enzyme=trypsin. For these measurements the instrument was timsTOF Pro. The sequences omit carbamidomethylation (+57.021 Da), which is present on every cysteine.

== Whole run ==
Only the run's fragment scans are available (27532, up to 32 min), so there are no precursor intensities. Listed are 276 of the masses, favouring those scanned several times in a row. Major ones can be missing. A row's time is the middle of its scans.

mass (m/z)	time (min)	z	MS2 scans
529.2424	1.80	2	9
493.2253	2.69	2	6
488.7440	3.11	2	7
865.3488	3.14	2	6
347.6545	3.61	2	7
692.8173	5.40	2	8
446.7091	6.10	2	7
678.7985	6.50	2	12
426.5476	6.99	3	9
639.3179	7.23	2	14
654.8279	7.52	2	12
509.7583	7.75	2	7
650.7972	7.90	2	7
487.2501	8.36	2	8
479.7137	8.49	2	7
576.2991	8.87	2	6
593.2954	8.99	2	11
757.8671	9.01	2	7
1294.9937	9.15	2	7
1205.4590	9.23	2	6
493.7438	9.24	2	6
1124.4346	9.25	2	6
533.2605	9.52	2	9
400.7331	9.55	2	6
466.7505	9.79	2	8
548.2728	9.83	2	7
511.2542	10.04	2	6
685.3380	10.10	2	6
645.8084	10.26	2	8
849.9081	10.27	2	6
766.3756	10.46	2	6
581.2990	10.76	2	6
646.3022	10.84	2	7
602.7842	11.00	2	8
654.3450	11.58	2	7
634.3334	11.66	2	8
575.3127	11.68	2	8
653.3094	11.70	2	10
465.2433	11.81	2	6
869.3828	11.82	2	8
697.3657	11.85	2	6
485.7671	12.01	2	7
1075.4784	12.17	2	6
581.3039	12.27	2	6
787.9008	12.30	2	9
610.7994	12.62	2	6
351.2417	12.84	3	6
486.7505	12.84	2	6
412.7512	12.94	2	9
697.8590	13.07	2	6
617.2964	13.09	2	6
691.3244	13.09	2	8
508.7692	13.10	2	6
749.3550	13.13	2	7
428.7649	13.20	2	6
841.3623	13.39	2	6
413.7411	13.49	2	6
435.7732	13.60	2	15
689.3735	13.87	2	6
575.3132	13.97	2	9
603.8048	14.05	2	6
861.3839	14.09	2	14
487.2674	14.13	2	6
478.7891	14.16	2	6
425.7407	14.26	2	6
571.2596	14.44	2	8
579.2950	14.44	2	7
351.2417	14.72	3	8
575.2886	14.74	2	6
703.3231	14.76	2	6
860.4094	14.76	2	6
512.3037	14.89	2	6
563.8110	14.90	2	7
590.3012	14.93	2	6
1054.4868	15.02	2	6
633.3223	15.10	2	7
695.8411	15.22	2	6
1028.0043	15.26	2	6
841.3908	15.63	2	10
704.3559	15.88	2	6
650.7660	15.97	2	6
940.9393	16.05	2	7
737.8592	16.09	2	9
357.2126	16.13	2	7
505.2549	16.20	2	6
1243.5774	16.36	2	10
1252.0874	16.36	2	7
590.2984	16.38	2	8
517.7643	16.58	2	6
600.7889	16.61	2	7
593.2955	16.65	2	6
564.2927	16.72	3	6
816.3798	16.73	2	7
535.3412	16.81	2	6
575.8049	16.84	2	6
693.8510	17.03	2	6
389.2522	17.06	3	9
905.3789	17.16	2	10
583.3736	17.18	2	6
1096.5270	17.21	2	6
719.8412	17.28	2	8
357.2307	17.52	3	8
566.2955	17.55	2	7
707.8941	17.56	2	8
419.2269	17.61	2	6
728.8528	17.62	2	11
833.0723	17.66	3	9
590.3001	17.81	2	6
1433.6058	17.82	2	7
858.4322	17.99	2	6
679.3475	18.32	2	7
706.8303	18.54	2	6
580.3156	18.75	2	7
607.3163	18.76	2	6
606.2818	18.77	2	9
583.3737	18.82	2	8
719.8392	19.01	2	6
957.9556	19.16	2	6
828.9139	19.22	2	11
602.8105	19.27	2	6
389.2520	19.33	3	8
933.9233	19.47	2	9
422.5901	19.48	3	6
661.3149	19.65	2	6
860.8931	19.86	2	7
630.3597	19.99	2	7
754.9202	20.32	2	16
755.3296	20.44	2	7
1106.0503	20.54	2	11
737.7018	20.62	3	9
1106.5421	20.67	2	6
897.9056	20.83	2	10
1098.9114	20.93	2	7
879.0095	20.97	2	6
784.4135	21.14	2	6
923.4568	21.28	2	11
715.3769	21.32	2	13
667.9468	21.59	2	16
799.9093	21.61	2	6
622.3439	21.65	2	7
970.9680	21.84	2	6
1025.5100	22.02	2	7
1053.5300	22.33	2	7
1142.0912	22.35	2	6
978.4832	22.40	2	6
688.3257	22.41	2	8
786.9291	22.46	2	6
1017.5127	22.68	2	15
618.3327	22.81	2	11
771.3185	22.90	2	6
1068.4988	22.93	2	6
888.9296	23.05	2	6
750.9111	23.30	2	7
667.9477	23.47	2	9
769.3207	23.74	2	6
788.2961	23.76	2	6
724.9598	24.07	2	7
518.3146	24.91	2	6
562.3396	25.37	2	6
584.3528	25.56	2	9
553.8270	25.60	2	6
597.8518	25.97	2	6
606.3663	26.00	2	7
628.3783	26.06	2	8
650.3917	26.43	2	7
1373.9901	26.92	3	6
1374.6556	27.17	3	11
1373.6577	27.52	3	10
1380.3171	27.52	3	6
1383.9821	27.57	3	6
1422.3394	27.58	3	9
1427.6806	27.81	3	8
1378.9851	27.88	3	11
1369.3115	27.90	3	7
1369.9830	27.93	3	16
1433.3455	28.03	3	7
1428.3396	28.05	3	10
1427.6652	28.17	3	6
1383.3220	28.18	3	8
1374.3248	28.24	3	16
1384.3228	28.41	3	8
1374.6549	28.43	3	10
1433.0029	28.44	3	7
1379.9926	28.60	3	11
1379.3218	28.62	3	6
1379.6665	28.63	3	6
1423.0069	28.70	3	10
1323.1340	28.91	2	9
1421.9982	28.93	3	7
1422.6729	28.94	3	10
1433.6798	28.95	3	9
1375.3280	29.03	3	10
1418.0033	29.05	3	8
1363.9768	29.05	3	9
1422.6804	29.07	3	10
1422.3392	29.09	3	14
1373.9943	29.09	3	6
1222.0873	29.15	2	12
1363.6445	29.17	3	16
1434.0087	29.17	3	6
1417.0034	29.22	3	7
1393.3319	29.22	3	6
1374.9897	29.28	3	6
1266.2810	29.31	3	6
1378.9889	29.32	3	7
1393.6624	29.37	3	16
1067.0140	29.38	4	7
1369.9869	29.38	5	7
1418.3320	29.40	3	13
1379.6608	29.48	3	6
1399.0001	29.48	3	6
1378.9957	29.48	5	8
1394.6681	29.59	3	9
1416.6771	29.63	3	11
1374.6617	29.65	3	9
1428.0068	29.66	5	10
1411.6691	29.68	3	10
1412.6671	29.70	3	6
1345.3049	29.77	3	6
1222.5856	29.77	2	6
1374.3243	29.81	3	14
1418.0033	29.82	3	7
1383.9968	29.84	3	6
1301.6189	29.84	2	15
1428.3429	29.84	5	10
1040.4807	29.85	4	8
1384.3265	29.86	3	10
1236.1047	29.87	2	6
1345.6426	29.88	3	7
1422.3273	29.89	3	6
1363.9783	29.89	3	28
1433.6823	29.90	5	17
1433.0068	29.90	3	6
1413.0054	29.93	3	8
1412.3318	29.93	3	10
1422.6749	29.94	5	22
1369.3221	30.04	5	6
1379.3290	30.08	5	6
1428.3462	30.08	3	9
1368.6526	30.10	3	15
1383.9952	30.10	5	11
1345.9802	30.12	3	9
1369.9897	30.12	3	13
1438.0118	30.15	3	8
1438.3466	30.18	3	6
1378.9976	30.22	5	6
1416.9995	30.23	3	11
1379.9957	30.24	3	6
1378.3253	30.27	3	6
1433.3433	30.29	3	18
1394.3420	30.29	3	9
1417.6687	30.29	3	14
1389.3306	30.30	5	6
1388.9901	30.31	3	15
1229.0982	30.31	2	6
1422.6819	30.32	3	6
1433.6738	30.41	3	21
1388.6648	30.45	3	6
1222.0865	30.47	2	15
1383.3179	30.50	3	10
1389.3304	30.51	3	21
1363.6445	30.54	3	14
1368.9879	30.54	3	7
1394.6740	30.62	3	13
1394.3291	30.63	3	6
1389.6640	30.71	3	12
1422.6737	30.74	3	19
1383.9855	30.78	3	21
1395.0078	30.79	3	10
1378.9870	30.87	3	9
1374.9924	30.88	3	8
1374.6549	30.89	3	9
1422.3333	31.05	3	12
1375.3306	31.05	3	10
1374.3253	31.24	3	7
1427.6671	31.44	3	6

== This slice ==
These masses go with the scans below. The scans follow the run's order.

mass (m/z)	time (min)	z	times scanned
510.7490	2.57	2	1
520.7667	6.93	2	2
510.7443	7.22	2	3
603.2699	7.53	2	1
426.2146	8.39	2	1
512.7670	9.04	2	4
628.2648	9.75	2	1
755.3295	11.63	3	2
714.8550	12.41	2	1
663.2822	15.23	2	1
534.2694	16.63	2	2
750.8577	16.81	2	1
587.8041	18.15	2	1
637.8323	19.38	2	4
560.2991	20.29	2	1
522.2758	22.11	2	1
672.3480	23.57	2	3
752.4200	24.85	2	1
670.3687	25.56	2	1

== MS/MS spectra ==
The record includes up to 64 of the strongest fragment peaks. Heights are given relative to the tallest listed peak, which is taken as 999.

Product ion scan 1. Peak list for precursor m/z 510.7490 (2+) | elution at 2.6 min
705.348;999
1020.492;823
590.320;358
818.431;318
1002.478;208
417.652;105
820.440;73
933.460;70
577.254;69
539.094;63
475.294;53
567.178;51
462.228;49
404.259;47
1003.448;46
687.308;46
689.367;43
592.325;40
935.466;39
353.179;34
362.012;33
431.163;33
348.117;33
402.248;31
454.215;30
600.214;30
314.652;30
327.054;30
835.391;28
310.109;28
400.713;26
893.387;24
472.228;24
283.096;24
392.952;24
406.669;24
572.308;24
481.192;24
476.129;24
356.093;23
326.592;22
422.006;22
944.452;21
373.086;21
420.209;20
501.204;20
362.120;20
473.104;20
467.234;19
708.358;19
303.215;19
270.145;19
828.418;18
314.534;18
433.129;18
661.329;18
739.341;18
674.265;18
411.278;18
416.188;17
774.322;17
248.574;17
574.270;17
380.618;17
Match: SDLDDATRK (0.99)
Annotation: 303.215 y2 | 404.259 y3 | 475.294 y4 | 590.320 y5 | 705.348 y6 | 353.179 y6^2 | 818.431 y7 | 933.460 y8 | 467.234 y8^2 | 572.308 y5-H2O | 400.713 y7-H2O^2 | 1020.492 precursor

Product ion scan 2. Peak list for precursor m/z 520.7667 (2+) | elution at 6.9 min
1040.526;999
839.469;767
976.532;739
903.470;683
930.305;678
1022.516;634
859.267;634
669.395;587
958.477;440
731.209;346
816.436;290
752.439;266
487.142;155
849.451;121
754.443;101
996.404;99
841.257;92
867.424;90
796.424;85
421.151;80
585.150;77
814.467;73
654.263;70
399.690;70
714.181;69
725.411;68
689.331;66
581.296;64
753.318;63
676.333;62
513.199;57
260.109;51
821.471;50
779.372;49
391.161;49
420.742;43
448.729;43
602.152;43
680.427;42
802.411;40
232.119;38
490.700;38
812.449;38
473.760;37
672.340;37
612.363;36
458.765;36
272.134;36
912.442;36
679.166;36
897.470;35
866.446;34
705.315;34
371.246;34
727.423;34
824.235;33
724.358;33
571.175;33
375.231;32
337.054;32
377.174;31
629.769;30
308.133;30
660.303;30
Match: HSM[+15.9949]GPQVIR (0.99)
Annotation: 669.395 y6 | 816.436 y7 | 903.470 y8 | 654.263 b6 | 377.174 b7^2 | 752.439 y7-CH4SO | 839.469 y8-CH4SO | 308.133 b3-CH4SO | 689.331 b7-CH4SO | 1040.526 precursor

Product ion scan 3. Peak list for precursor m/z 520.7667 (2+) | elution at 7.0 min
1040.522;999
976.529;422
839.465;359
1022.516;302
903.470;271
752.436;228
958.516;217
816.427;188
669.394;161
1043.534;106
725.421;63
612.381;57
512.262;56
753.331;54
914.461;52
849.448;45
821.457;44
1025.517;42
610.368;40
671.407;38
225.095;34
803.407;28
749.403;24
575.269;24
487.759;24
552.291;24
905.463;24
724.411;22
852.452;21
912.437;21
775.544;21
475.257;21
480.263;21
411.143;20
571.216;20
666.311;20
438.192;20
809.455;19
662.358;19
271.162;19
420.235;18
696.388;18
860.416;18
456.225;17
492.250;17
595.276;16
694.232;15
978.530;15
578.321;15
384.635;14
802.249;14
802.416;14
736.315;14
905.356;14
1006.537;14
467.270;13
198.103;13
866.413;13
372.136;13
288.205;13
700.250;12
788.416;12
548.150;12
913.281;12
Same precursor as scan 2 and at about the same time. The peaks in common include that scan's y6, y7 and y8.
Match: HSM[+15.9949]GPQVIR (0.99)
Annotation: 288.205 y2 | 612.381 y5 | 669.394 y6 | 816.427 y7 | 903.470 y8 | 225.095 b2 | 372.136 b3 | 753.331 b7 | 866.413 b8 | 752.436 y7-CH4SO | 839.465 y8-CH4SO | 411.143 b4-H2O | 736.315 b7-NH3 | 802.416 b8-CH4SO | 512.262 precursor-NH3^2 | 1040.522 precursor

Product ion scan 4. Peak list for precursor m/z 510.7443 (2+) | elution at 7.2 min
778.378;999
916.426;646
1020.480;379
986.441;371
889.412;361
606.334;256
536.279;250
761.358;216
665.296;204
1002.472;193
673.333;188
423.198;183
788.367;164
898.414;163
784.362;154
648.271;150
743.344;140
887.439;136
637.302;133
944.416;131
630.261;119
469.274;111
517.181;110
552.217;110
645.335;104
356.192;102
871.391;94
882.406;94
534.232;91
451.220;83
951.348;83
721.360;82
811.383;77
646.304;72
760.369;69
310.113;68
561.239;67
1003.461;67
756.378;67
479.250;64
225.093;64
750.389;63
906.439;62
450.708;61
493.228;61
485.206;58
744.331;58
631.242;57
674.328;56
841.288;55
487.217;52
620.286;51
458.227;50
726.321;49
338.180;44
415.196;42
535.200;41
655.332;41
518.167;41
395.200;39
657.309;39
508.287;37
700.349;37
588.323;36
Match: NQGDHLLHS (0.99)
Annotation: 356.192 y3 | 469.274 y4 | 606.334 y5 | 721.360 y6 | 906.439 y8 | 552.217 b5 | 665.296 b6 | 778.378 b7 | 458.227 b8^2 | 338.180 y3-H2O | 588.323 y5-H2O | 889.412 y8-NH3 | 648.271 b6-NH3 | 760.369 b7-H2O | 761.358 b7-NH3 | 898.414 b8-NH3 | 637.302 a6 | 750.389 a7 | 1020.480 precursor | 310.113 internal GDH | 423.198 internal GDHL

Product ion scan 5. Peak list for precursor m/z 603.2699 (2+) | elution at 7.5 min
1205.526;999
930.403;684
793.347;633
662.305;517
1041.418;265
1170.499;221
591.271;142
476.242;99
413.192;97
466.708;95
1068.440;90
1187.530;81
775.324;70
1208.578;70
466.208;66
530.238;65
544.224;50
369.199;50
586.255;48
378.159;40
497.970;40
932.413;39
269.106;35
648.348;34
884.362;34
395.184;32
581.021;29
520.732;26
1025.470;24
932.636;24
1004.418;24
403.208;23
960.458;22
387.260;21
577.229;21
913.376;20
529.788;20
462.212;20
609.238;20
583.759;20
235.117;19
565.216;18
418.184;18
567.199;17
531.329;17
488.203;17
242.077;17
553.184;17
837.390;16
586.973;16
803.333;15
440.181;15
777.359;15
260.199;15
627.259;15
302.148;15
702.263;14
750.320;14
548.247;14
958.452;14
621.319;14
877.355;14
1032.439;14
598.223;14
Match: FQHMADTAER (0.99)
Annotation: 476.242 y4 | 591.271 y5 | 662.305 y6 | 793.347 y7 | 930.403 y8 | 413.192 b3 | 544.224 b4 | 775.324 y7-H2O | 913.376 y8-NH3 | 1041.418 y9-NH3 | 520.732 y9-H2O^2 | 395.184 b3-H2O | 884.362 b8-H2O | 1205.526 precursor | 269.106 internal HM

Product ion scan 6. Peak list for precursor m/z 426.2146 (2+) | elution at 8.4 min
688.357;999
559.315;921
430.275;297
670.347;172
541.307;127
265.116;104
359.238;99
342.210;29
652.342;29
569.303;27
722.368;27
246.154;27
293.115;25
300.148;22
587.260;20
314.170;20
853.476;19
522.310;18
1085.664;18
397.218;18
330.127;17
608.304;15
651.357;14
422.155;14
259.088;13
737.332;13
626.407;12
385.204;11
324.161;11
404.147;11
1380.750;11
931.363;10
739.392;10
Match: YEEAIAR (0.99)
Annotation: 246.154 y2 | 359.238 y3 | 430.275 y4 | 559.315 y5 | 688.357 y6 | 293.115 b2 | 422.155 b3 | 342.210 y3-NH3 | 541.307 y5-H2O | 670.347 y6-H2O | 404.147 b3-H2O | 265.116 a2 | 314.170 internal EAI | 330.127 internal EEA | 385.204 internal EAIA

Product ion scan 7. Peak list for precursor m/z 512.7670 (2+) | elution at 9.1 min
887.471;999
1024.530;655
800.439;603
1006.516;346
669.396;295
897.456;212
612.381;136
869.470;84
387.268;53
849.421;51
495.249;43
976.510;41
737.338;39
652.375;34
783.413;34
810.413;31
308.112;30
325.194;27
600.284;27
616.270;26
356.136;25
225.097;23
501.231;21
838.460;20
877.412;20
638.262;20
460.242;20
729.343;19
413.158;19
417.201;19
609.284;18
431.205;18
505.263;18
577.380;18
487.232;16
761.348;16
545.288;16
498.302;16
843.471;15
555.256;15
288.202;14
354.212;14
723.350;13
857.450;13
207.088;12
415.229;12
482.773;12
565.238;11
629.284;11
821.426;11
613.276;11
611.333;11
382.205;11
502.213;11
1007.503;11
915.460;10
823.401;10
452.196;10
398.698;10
Relative to scan 2, this peptide measures about 16.00 Da lighter. The peaks in common include scan 2's y6. Shifted by that mass: scan 2's b6 to 638.262, y7 to 800.439, y8 to 887.471.
Match: HSMGPQVIR (0.99)
Annotation: 288.202 y2 | 387.268 y3 | 612.381 y5 | 669.396 y6 | 800.439 y7 | 887.471 y8 | 225.097 b2 | 356.136 b3 | 413.158 b4 | 638.262 b6 | 737.338 b7 | 498.302 y4-NH3 | 652.375 y6-NH3 | 783.413 y7-NH3 | 869.470 y8-H2O | 207.088 b2-H2O | 417.201 b8-NH3^2 | 1024.530 precursor | 382.205 internal GPQV

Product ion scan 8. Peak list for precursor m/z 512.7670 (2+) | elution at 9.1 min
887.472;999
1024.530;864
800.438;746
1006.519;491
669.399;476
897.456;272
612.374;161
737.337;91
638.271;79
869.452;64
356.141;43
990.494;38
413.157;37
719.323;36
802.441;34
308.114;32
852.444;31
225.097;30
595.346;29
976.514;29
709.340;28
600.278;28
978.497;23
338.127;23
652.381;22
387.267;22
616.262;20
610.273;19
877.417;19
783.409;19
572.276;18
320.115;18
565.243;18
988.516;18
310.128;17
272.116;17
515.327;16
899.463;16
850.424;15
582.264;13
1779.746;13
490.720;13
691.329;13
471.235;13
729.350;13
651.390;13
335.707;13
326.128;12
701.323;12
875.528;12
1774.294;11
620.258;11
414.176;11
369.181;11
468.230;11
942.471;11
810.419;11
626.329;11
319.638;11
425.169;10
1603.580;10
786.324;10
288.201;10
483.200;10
Same precursor as scan 7 and at about the same time. Shared peaks include that scan's b6, b7, y2, y3, y5, y6, y7 and y8.
Match: HSMGPQVIR (0.99)
Annotation: 288.201 y2 | 387.267 y3 | 515.327 y4 | 612.374 y5 | 669.399 y6 | 800.438 y7 | 887.472 y8 | 225.097 b2 | 356.141 b3 | 413.157 b4 | 638.271 b6 | 319.638 b6^2 | 737.337 b7 | 850.424 b8 | 595.346 y5-NH3 | 652.381 y6-NH3 | 783.409 y7-NH3 | 869.452 y8-H2O | 338.127 b3-H2O | 620.258 b6-H2O | 719.323 b7-H2O | 610.273 a6 | 709.340 a7 | 1024.530 precursor | 414.176 internal MGPQ

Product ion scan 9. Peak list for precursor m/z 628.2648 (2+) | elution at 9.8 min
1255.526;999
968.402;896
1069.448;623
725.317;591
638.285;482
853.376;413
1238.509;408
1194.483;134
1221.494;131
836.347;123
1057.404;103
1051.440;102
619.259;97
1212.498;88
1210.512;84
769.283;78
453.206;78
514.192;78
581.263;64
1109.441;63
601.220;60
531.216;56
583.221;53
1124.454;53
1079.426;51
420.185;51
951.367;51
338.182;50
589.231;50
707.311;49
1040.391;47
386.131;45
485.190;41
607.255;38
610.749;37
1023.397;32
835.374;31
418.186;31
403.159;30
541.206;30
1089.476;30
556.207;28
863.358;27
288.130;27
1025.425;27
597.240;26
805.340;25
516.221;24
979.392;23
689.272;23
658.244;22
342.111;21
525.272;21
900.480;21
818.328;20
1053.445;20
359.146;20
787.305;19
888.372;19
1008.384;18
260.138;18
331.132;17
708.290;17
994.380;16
Match: WTDQSGQDRY (0.99)
Annotation: 338.182 y2 | 453.206 y3 | 581.263 y4 | 638.285 y5 | 725.317 y6 | 853.376 y7 | 968.402 y8 | 1069.448 y9 | 288.130 b2 | 403.159 b3 | 531.216 b4 | 707.311 y6-H2O | 708.290 y6-NH3 | 836.347 y7-NH3 | 418.186 y7-H2O^2 | 951.367 y8-NH3 | 1051.440 y9-H2O | 514.192 b4-NH3 | 601.220 b5-NH3 | 658.244 b6-NH3 | 260.138 a2 | 619.259 precursor-H2O^2 | 1255.526 precursor

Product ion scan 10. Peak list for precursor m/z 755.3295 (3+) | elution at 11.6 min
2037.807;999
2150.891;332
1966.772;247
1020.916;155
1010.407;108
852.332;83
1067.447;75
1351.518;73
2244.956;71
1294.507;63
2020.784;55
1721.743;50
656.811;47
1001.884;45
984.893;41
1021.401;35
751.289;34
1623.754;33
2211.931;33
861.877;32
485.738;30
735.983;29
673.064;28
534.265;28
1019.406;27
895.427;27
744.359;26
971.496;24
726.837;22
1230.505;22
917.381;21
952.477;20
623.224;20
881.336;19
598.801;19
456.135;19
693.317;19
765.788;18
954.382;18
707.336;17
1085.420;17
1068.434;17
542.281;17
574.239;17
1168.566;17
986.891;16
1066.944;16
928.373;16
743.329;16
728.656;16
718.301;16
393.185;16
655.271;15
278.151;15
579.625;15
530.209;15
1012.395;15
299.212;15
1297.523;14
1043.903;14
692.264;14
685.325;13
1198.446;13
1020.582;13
Match: ILADEKENGPEDTTQDDDMK (0.99)
Annotation: 278.151 y2 | 393.185 y3 | 623.224 y5 | 751.289 y6 | 852.332 y7 | 1068.434 y9 | 1294.507 y11 | 1351.518 y12 | 861.877 y15^2 | 1966.772 y17 | 2037.807 y18 | 1019.406 y18^2 | 2150.891 y19 | 542.281 b5 | 485.738 b9^2 | 534.265 b10^2 | 598.801 b11^2 | 917.381 y16-H2O^2 | 2020.784 y18-NH3 | 1010.407 y18-H2O^2 | 1066.944 y19-H2O^2 | 1067.447 y19-NH3^2 | 952.477 b9-H2O | 1623.754 b15-H2O

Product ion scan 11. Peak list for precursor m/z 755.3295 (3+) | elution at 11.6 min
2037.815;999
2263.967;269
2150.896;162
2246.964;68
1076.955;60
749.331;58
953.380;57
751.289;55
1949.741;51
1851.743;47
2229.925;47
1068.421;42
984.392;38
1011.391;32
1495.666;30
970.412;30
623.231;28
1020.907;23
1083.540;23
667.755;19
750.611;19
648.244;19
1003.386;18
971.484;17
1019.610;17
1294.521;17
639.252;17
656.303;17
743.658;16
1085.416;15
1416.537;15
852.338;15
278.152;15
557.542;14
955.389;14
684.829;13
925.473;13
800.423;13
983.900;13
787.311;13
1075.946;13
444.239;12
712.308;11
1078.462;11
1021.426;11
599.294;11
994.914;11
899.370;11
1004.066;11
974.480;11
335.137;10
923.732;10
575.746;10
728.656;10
The same precursor as scan 10 and at about the same time. The peaks in common include that scan's y2, y5, y6, y7, y9, y18 and y19.
Match: ILADEKENGPEDTTQDDDMK (0.99)
Annotation: 278.152 y2 | 623.231 y5 | 751.289 y6 | 852.338 y7 | 953.380 y8 | 1068.421 y9 | 1851.743 y16 | 983.900 y17^2 | 2037.815 y18 | 2150.896 y19 | 1075.946 y19^2 | 656.303 b12^2 | 667.755 y12-NH3^2 | 1949.741 y17-NH3 | 749.331 precursor-H2O^3 | 2263.967 precursor

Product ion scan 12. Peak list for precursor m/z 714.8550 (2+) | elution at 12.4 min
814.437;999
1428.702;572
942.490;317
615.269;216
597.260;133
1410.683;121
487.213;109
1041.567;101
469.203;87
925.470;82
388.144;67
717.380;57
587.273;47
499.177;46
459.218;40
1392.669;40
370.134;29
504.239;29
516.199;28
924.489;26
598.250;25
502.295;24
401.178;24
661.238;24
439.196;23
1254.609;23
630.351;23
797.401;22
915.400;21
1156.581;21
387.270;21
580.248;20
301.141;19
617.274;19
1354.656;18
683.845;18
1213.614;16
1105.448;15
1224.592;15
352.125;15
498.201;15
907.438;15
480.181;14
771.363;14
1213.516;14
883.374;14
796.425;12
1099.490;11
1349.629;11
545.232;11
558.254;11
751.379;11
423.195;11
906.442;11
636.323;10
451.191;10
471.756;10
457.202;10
Match: GTGGDVQPSQDLVR (0.99)
Annotation: 387.270 y3 | 502.295 y4 | 630.351 y5 | 717.380 y6 | 814.437 y7 | 942.490 y8 | 471.756 y8^2 | 1041.567 y9 | 1156.581 y10 | 1213.614 y11 | 388.144 b5 | 487.213 b6 | 615.269 b7 | 1254.609 b13 | 796.425 y7-H2O | 797.401 y7-NH3 | 924.489 y8-H2O | 925.470 y8-NH3 | 1354.656 y13-NH3 | 370.134 b5-H2O | 469.203 b6-H2O | 597.260 b7-H2O | 598.250 b7-NH3 | 459.218 a6 | 587.273 a7 | 1428.702 precursor

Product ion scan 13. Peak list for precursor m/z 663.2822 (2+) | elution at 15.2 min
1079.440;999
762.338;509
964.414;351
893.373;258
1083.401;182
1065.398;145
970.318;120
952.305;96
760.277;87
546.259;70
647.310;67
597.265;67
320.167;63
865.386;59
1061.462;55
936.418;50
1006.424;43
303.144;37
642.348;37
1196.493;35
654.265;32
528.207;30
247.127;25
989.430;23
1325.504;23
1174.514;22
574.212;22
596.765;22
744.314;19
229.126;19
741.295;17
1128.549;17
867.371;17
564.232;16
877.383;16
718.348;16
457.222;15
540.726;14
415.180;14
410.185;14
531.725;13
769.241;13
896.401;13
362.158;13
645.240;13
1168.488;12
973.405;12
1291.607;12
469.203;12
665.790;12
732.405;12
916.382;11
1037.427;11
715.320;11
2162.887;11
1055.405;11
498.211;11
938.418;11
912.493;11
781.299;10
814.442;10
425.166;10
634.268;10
Match: YRPETDMADLD (0.99)
Annotation: 247.127 y2 | 362.158 y3 | 564.232 y5 | 320.167 b2 | 546.259 b4 | 647.310 b5 | 762.338 b6 | 893.373 b7 | 964.414 b8 | 1079.440 b9 | 596.765 b10^2 | 415.180 y4-H2O | 303.144 b2-NH3 | 1174.514 b10-H2O | 865.386 a7 | 936.418 a8 | 574.212 internal PETDM

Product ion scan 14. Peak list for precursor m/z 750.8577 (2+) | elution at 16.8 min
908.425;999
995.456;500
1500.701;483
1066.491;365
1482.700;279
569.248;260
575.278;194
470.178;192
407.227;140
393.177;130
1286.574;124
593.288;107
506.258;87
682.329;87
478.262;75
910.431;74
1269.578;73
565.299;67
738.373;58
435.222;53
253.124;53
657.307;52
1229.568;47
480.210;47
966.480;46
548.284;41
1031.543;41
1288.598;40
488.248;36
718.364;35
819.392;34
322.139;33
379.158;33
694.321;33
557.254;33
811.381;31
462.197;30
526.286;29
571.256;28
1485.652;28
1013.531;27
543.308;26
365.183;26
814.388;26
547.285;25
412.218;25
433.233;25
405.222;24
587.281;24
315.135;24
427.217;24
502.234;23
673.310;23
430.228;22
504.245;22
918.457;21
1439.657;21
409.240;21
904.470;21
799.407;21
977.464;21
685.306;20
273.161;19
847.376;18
Match: LTGYASPEIVGCPH (0.99)
Annotation: 470.178 y4 | 569.248 y5 | 682.329 y6 | 811.381 y7 | 908.425 y8 | 995.456 y9 | 1066.491 y10 | 1229.568 y11 | 1286.574 y12 | 694.321 y13^2 | 435.222 b4 | 506.258 b5 | 593.288 b6 | 819.392 b8 | 1031.543 b10 | 685.306 y13-H2O^2 | 488.248 b5-H2O | 575.278 b6-H2O | 1013.531 b10-H2O | 407.227 a4 | 478.262 a5 | 565.299 a6 | 1500.701 precursor | 322.139 internal TGY | 379.158 internal GYAS | 393.177 internal TGYA | 427.217 internal SPEI

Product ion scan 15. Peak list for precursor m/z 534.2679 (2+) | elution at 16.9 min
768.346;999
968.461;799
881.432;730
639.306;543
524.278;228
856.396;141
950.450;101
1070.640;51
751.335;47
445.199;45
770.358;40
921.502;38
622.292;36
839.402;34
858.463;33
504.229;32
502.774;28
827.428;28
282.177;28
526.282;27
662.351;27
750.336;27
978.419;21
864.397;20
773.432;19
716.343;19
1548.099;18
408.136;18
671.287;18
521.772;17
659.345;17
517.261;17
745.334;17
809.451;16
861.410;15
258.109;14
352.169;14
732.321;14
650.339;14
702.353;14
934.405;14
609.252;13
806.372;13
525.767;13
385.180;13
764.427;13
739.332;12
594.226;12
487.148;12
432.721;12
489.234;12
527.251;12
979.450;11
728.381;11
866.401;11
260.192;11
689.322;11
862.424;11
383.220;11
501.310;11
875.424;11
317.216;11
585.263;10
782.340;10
Match: VSLEDYVSR (0.99)
Annotation: 524.278 y4 | 639.306 y5 | 768.346 y6 | 881.432 y7 | 968.461 y8 | 750.336 y6-H2O | 864.397 y7-NH3 | 950.450 y8-H2O | 282.177 b3-H2O | 408.136 internal EDY

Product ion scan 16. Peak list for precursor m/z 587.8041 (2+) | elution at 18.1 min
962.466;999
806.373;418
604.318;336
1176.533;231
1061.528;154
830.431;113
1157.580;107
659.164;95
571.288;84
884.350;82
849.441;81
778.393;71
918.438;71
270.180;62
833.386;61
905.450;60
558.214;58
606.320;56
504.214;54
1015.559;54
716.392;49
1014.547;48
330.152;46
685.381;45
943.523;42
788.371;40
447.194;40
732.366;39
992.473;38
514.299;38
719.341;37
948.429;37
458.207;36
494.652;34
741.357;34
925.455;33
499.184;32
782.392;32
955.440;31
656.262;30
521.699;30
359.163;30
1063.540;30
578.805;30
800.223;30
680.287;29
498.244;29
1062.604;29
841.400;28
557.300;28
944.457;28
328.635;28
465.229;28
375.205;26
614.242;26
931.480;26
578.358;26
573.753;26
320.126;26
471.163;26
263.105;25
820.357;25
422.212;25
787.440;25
Match: none found

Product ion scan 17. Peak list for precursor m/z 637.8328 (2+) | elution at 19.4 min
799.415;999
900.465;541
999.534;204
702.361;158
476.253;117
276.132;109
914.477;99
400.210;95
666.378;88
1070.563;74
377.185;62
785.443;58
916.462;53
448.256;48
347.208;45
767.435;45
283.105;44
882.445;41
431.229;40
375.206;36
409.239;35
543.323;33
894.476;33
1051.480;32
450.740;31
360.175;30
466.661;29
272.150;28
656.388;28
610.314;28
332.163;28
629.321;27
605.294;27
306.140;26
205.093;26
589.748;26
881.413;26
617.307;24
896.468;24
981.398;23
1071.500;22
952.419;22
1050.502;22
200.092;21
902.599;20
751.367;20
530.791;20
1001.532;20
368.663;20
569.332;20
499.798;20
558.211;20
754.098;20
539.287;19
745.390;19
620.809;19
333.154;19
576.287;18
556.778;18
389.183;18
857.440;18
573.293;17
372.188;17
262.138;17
Match: GFAVTPPELTKD (0.99)
Annotation: 262.138 y2 | 702.361 y6 | 799.415 y7 | 400.210 y7^2 | 900.465 y8 | 450.740 y8^2 | 999.534 y9 | 1070.563 y10 | 205.093 b2 | 276.132 b3 | 375.206 b4 | 476.253 b5 | 573.293 b6 | 882.445 y8-H2O | 894.476 b9-H2O | 347.208 a4 | 448.256 a5 | 629.321 precursor-NH3^2 | 666.378 internal PPELTK

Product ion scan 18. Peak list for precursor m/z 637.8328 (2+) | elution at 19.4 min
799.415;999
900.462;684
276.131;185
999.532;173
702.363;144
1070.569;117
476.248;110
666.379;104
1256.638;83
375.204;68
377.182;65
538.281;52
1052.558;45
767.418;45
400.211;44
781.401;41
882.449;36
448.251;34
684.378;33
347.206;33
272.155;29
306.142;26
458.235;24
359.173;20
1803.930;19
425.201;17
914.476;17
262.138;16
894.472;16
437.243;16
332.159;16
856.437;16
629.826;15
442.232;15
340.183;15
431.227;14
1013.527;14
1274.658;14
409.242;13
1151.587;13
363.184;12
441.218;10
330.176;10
Same precursor as scan 17 and at about the same time. The peaks in common include that scan's b5, y2, y6, y7, y7^2, y8, y9 and y10.
Match: GFAVTPPELTKD (0.99)
Annotation: 262.138 y2 | 363.184 y3 | 702.363 y6 | 799.415 y7 | 400.211 y7^2 | 900.462 y8 | 999.532 y9 | 1070.569 y10 | 276.131 b3 | 375.204 b4 | 476.248 b5 | 1013.527 b10 | 781.401 y7-H2O | 882.449 y8-H2O | 1052.558 y10-H2O | 458.235 b5-H2O | 894.472 b9-H2O | 347.206 a4 | 448.251 a5 | 1274.658 precursor | 340.183 internal PEL | 425.201 internal TPPE | 538.281 internal PPELT | 666.379 internal PPELTK

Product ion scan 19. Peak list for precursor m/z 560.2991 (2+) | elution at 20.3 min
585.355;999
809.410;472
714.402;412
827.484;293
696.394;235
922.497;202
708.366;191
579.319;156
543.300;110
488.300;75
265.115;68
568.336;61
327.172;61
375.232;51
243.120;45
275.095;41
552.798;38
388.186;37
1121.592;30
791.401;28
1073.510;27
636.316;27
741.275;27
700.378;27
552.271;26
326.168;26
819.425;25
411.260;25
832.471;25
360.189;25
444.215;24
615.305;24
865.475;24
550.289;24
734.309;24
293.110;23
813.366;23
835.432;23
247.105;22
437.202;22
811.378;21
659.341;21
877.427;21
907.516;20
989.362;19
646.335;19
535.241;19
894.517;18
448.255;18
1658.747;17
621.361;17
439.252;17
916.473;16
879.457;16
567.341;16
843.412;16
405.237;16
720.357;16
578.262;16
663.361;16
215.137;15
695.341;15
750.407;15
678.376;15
Match: EYLEPLDLK (0.98)
Annotation: 488.300 y4 | 585.355 y5 | 714.402 y6 | 827.484 y7 | 293.110 b2 | 535.241 b4 | 567.341 y5-H2O | 568.336 y5-NH3 | 696.394 y6-H2O | 405.237 y7-H2O^2 | 388.186 b3-H2O | 265.115 a2 | 326.168 internal PLD | 439.252 internal PLDL

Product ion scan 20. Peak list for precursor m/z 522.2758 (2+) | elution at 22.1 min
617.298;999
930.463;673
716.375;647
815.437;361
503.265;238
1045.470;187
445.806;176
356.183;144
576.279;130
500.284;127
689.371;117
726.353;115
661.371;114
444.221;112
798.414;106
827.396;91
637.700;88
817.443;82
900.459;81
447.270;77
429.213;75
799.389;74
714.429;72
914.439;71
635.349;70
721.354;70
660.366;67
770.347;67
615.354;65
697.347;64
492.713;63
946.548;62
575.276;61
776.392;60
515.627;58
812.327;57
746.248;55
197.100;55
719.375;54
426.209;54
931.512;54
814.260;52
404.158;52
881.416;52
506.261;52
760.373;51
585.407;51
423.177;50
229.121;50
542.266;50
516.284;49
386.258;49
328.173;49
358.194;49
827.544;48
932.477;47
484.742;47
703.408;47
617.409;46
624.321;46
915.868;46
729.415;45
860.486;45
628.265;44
Match: LDVVNFISH (0.99)
Annotation: 503.265 y4 | 617.298 y5 | 716.375 y6 | 815.437 y7 | 930.463 y8 | 229.121 b2 | 798.414 y7-NH3

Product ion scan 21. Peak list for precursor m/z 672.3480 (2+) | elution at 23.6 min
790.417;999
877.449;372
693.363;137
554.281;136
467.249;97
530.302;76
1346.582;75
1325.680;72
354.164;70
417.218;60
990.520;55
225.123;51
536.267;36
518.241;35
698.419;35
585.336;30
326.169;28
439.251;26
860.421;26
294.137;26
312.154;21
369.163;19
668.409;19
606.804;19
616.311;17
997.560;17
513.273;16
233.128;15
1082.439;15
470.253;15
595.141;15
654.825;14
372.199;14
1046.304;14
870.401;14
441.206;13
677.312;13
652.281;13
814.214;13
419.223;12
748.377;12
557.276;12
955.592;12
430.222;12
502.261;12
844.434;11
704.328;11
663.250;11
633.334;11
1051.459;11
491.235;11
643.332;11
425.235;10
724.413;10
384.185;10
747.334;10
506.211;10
Match: not identified

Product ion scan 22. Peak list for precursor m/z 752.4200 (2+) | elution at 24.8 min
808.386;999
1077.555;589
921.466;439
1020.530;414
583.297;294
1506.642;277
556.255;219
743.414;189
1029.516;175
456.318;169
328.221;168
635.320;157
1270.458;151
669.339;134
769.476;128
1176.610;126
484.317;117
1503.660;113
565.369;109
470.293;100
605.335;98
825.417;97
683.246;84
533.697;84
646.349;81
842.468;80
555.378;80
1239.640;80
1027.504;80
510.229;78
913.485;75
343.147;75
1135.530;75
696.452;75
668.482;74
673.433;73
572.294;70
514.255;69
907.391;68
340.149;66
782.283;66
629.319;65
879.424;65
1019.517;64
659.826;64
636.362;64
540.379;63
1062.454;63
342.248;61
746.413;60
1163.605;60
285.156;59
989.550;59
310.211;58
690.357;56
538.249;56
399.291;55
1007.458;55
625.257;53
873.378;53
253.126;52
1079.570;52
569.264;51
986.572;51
Match: LTLVGVIPESLEPH (0.90)
Annotation: 253.126 y2 | 808.386 y7 | 921.466 y8 | 1020.530 y9 | 1077.555 y10 | 1176.610 y11 | 328.221 b3 | 484.317 b5 | 696.452 b7 | 636.362 y12-H2O^2 | 310.211 b3-H2O | 565.369 b6-H2O | 456.318 a5 | 743.414 precursor-H2O^2 | 556.255 internal PESLE

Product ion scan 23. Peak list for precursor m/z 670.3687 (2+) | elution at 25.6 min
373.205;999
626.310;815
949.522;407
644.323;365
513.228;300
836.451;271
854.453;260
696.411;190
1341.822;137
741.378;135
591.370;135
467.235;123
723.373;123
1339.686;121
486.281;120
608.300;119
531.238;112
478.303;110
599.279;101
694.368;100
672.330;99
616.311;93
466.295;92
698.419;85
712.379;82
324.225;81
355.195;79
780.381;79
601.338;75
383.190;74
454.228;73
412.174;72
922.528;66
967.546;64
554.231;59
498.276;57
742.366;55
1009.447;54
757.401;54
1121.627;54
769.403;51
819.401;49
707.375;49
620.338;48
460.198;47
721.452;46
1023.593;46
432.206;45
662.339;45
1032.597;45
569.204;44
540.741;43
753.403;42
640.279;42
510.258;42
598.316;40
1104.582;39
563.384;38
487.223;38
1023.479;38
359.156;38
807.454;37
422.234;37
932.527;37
Match: AATEGTIPLIPGIS (0.85)
Annotation: 373.205 y4 | 531.238 b6 | 644.323 b7 | 741.378 b8 | 854.453 b9 | 967.546 b10 | 1121.627 b12 | 355.195 y4-H2O | 513.228 b6-H2O | 626.310 b7-H2O | 723.373 b8-H2O | 836.451 b9-H2O | 949.522 b10-H2O | 324.225 internal IPL | 359.156 internal ATEG | 478.303 internal PLIPG

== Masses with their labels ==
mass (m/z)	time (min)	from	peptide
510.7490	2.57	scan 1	SDLDDATRK
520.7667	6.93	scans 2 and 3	HSM[+15.9949]GPQVIR
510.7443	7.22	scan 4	NQGDHLLHS
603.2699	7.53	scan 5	FQHMADTAER
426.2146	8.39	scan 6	YEEAIAR
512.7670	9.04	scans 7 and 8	HSMGPQVIR
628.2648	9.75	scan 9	WTDQSGQDRY
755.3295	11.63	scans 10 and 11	ILADEKENGPEDTTQDDDMK
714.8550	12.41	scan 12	GTGGDVQPSQDLVR
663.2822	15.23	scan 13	YRPETDMADLD
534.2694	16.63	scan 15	VSLEDYVSR
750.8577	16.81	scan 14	LTGYASPEIVGCPH
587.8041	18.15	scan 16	unknown
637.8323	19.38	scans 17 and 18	GFAVTPPELTKD
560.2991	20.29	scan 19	EYLEPLDLK
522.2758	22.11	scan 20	LDVVNFISH
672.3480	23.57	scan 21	unknown
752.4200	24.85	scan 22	LTLVGVIPESLEPH
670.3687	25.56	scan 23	AATEGTIPLIPGIS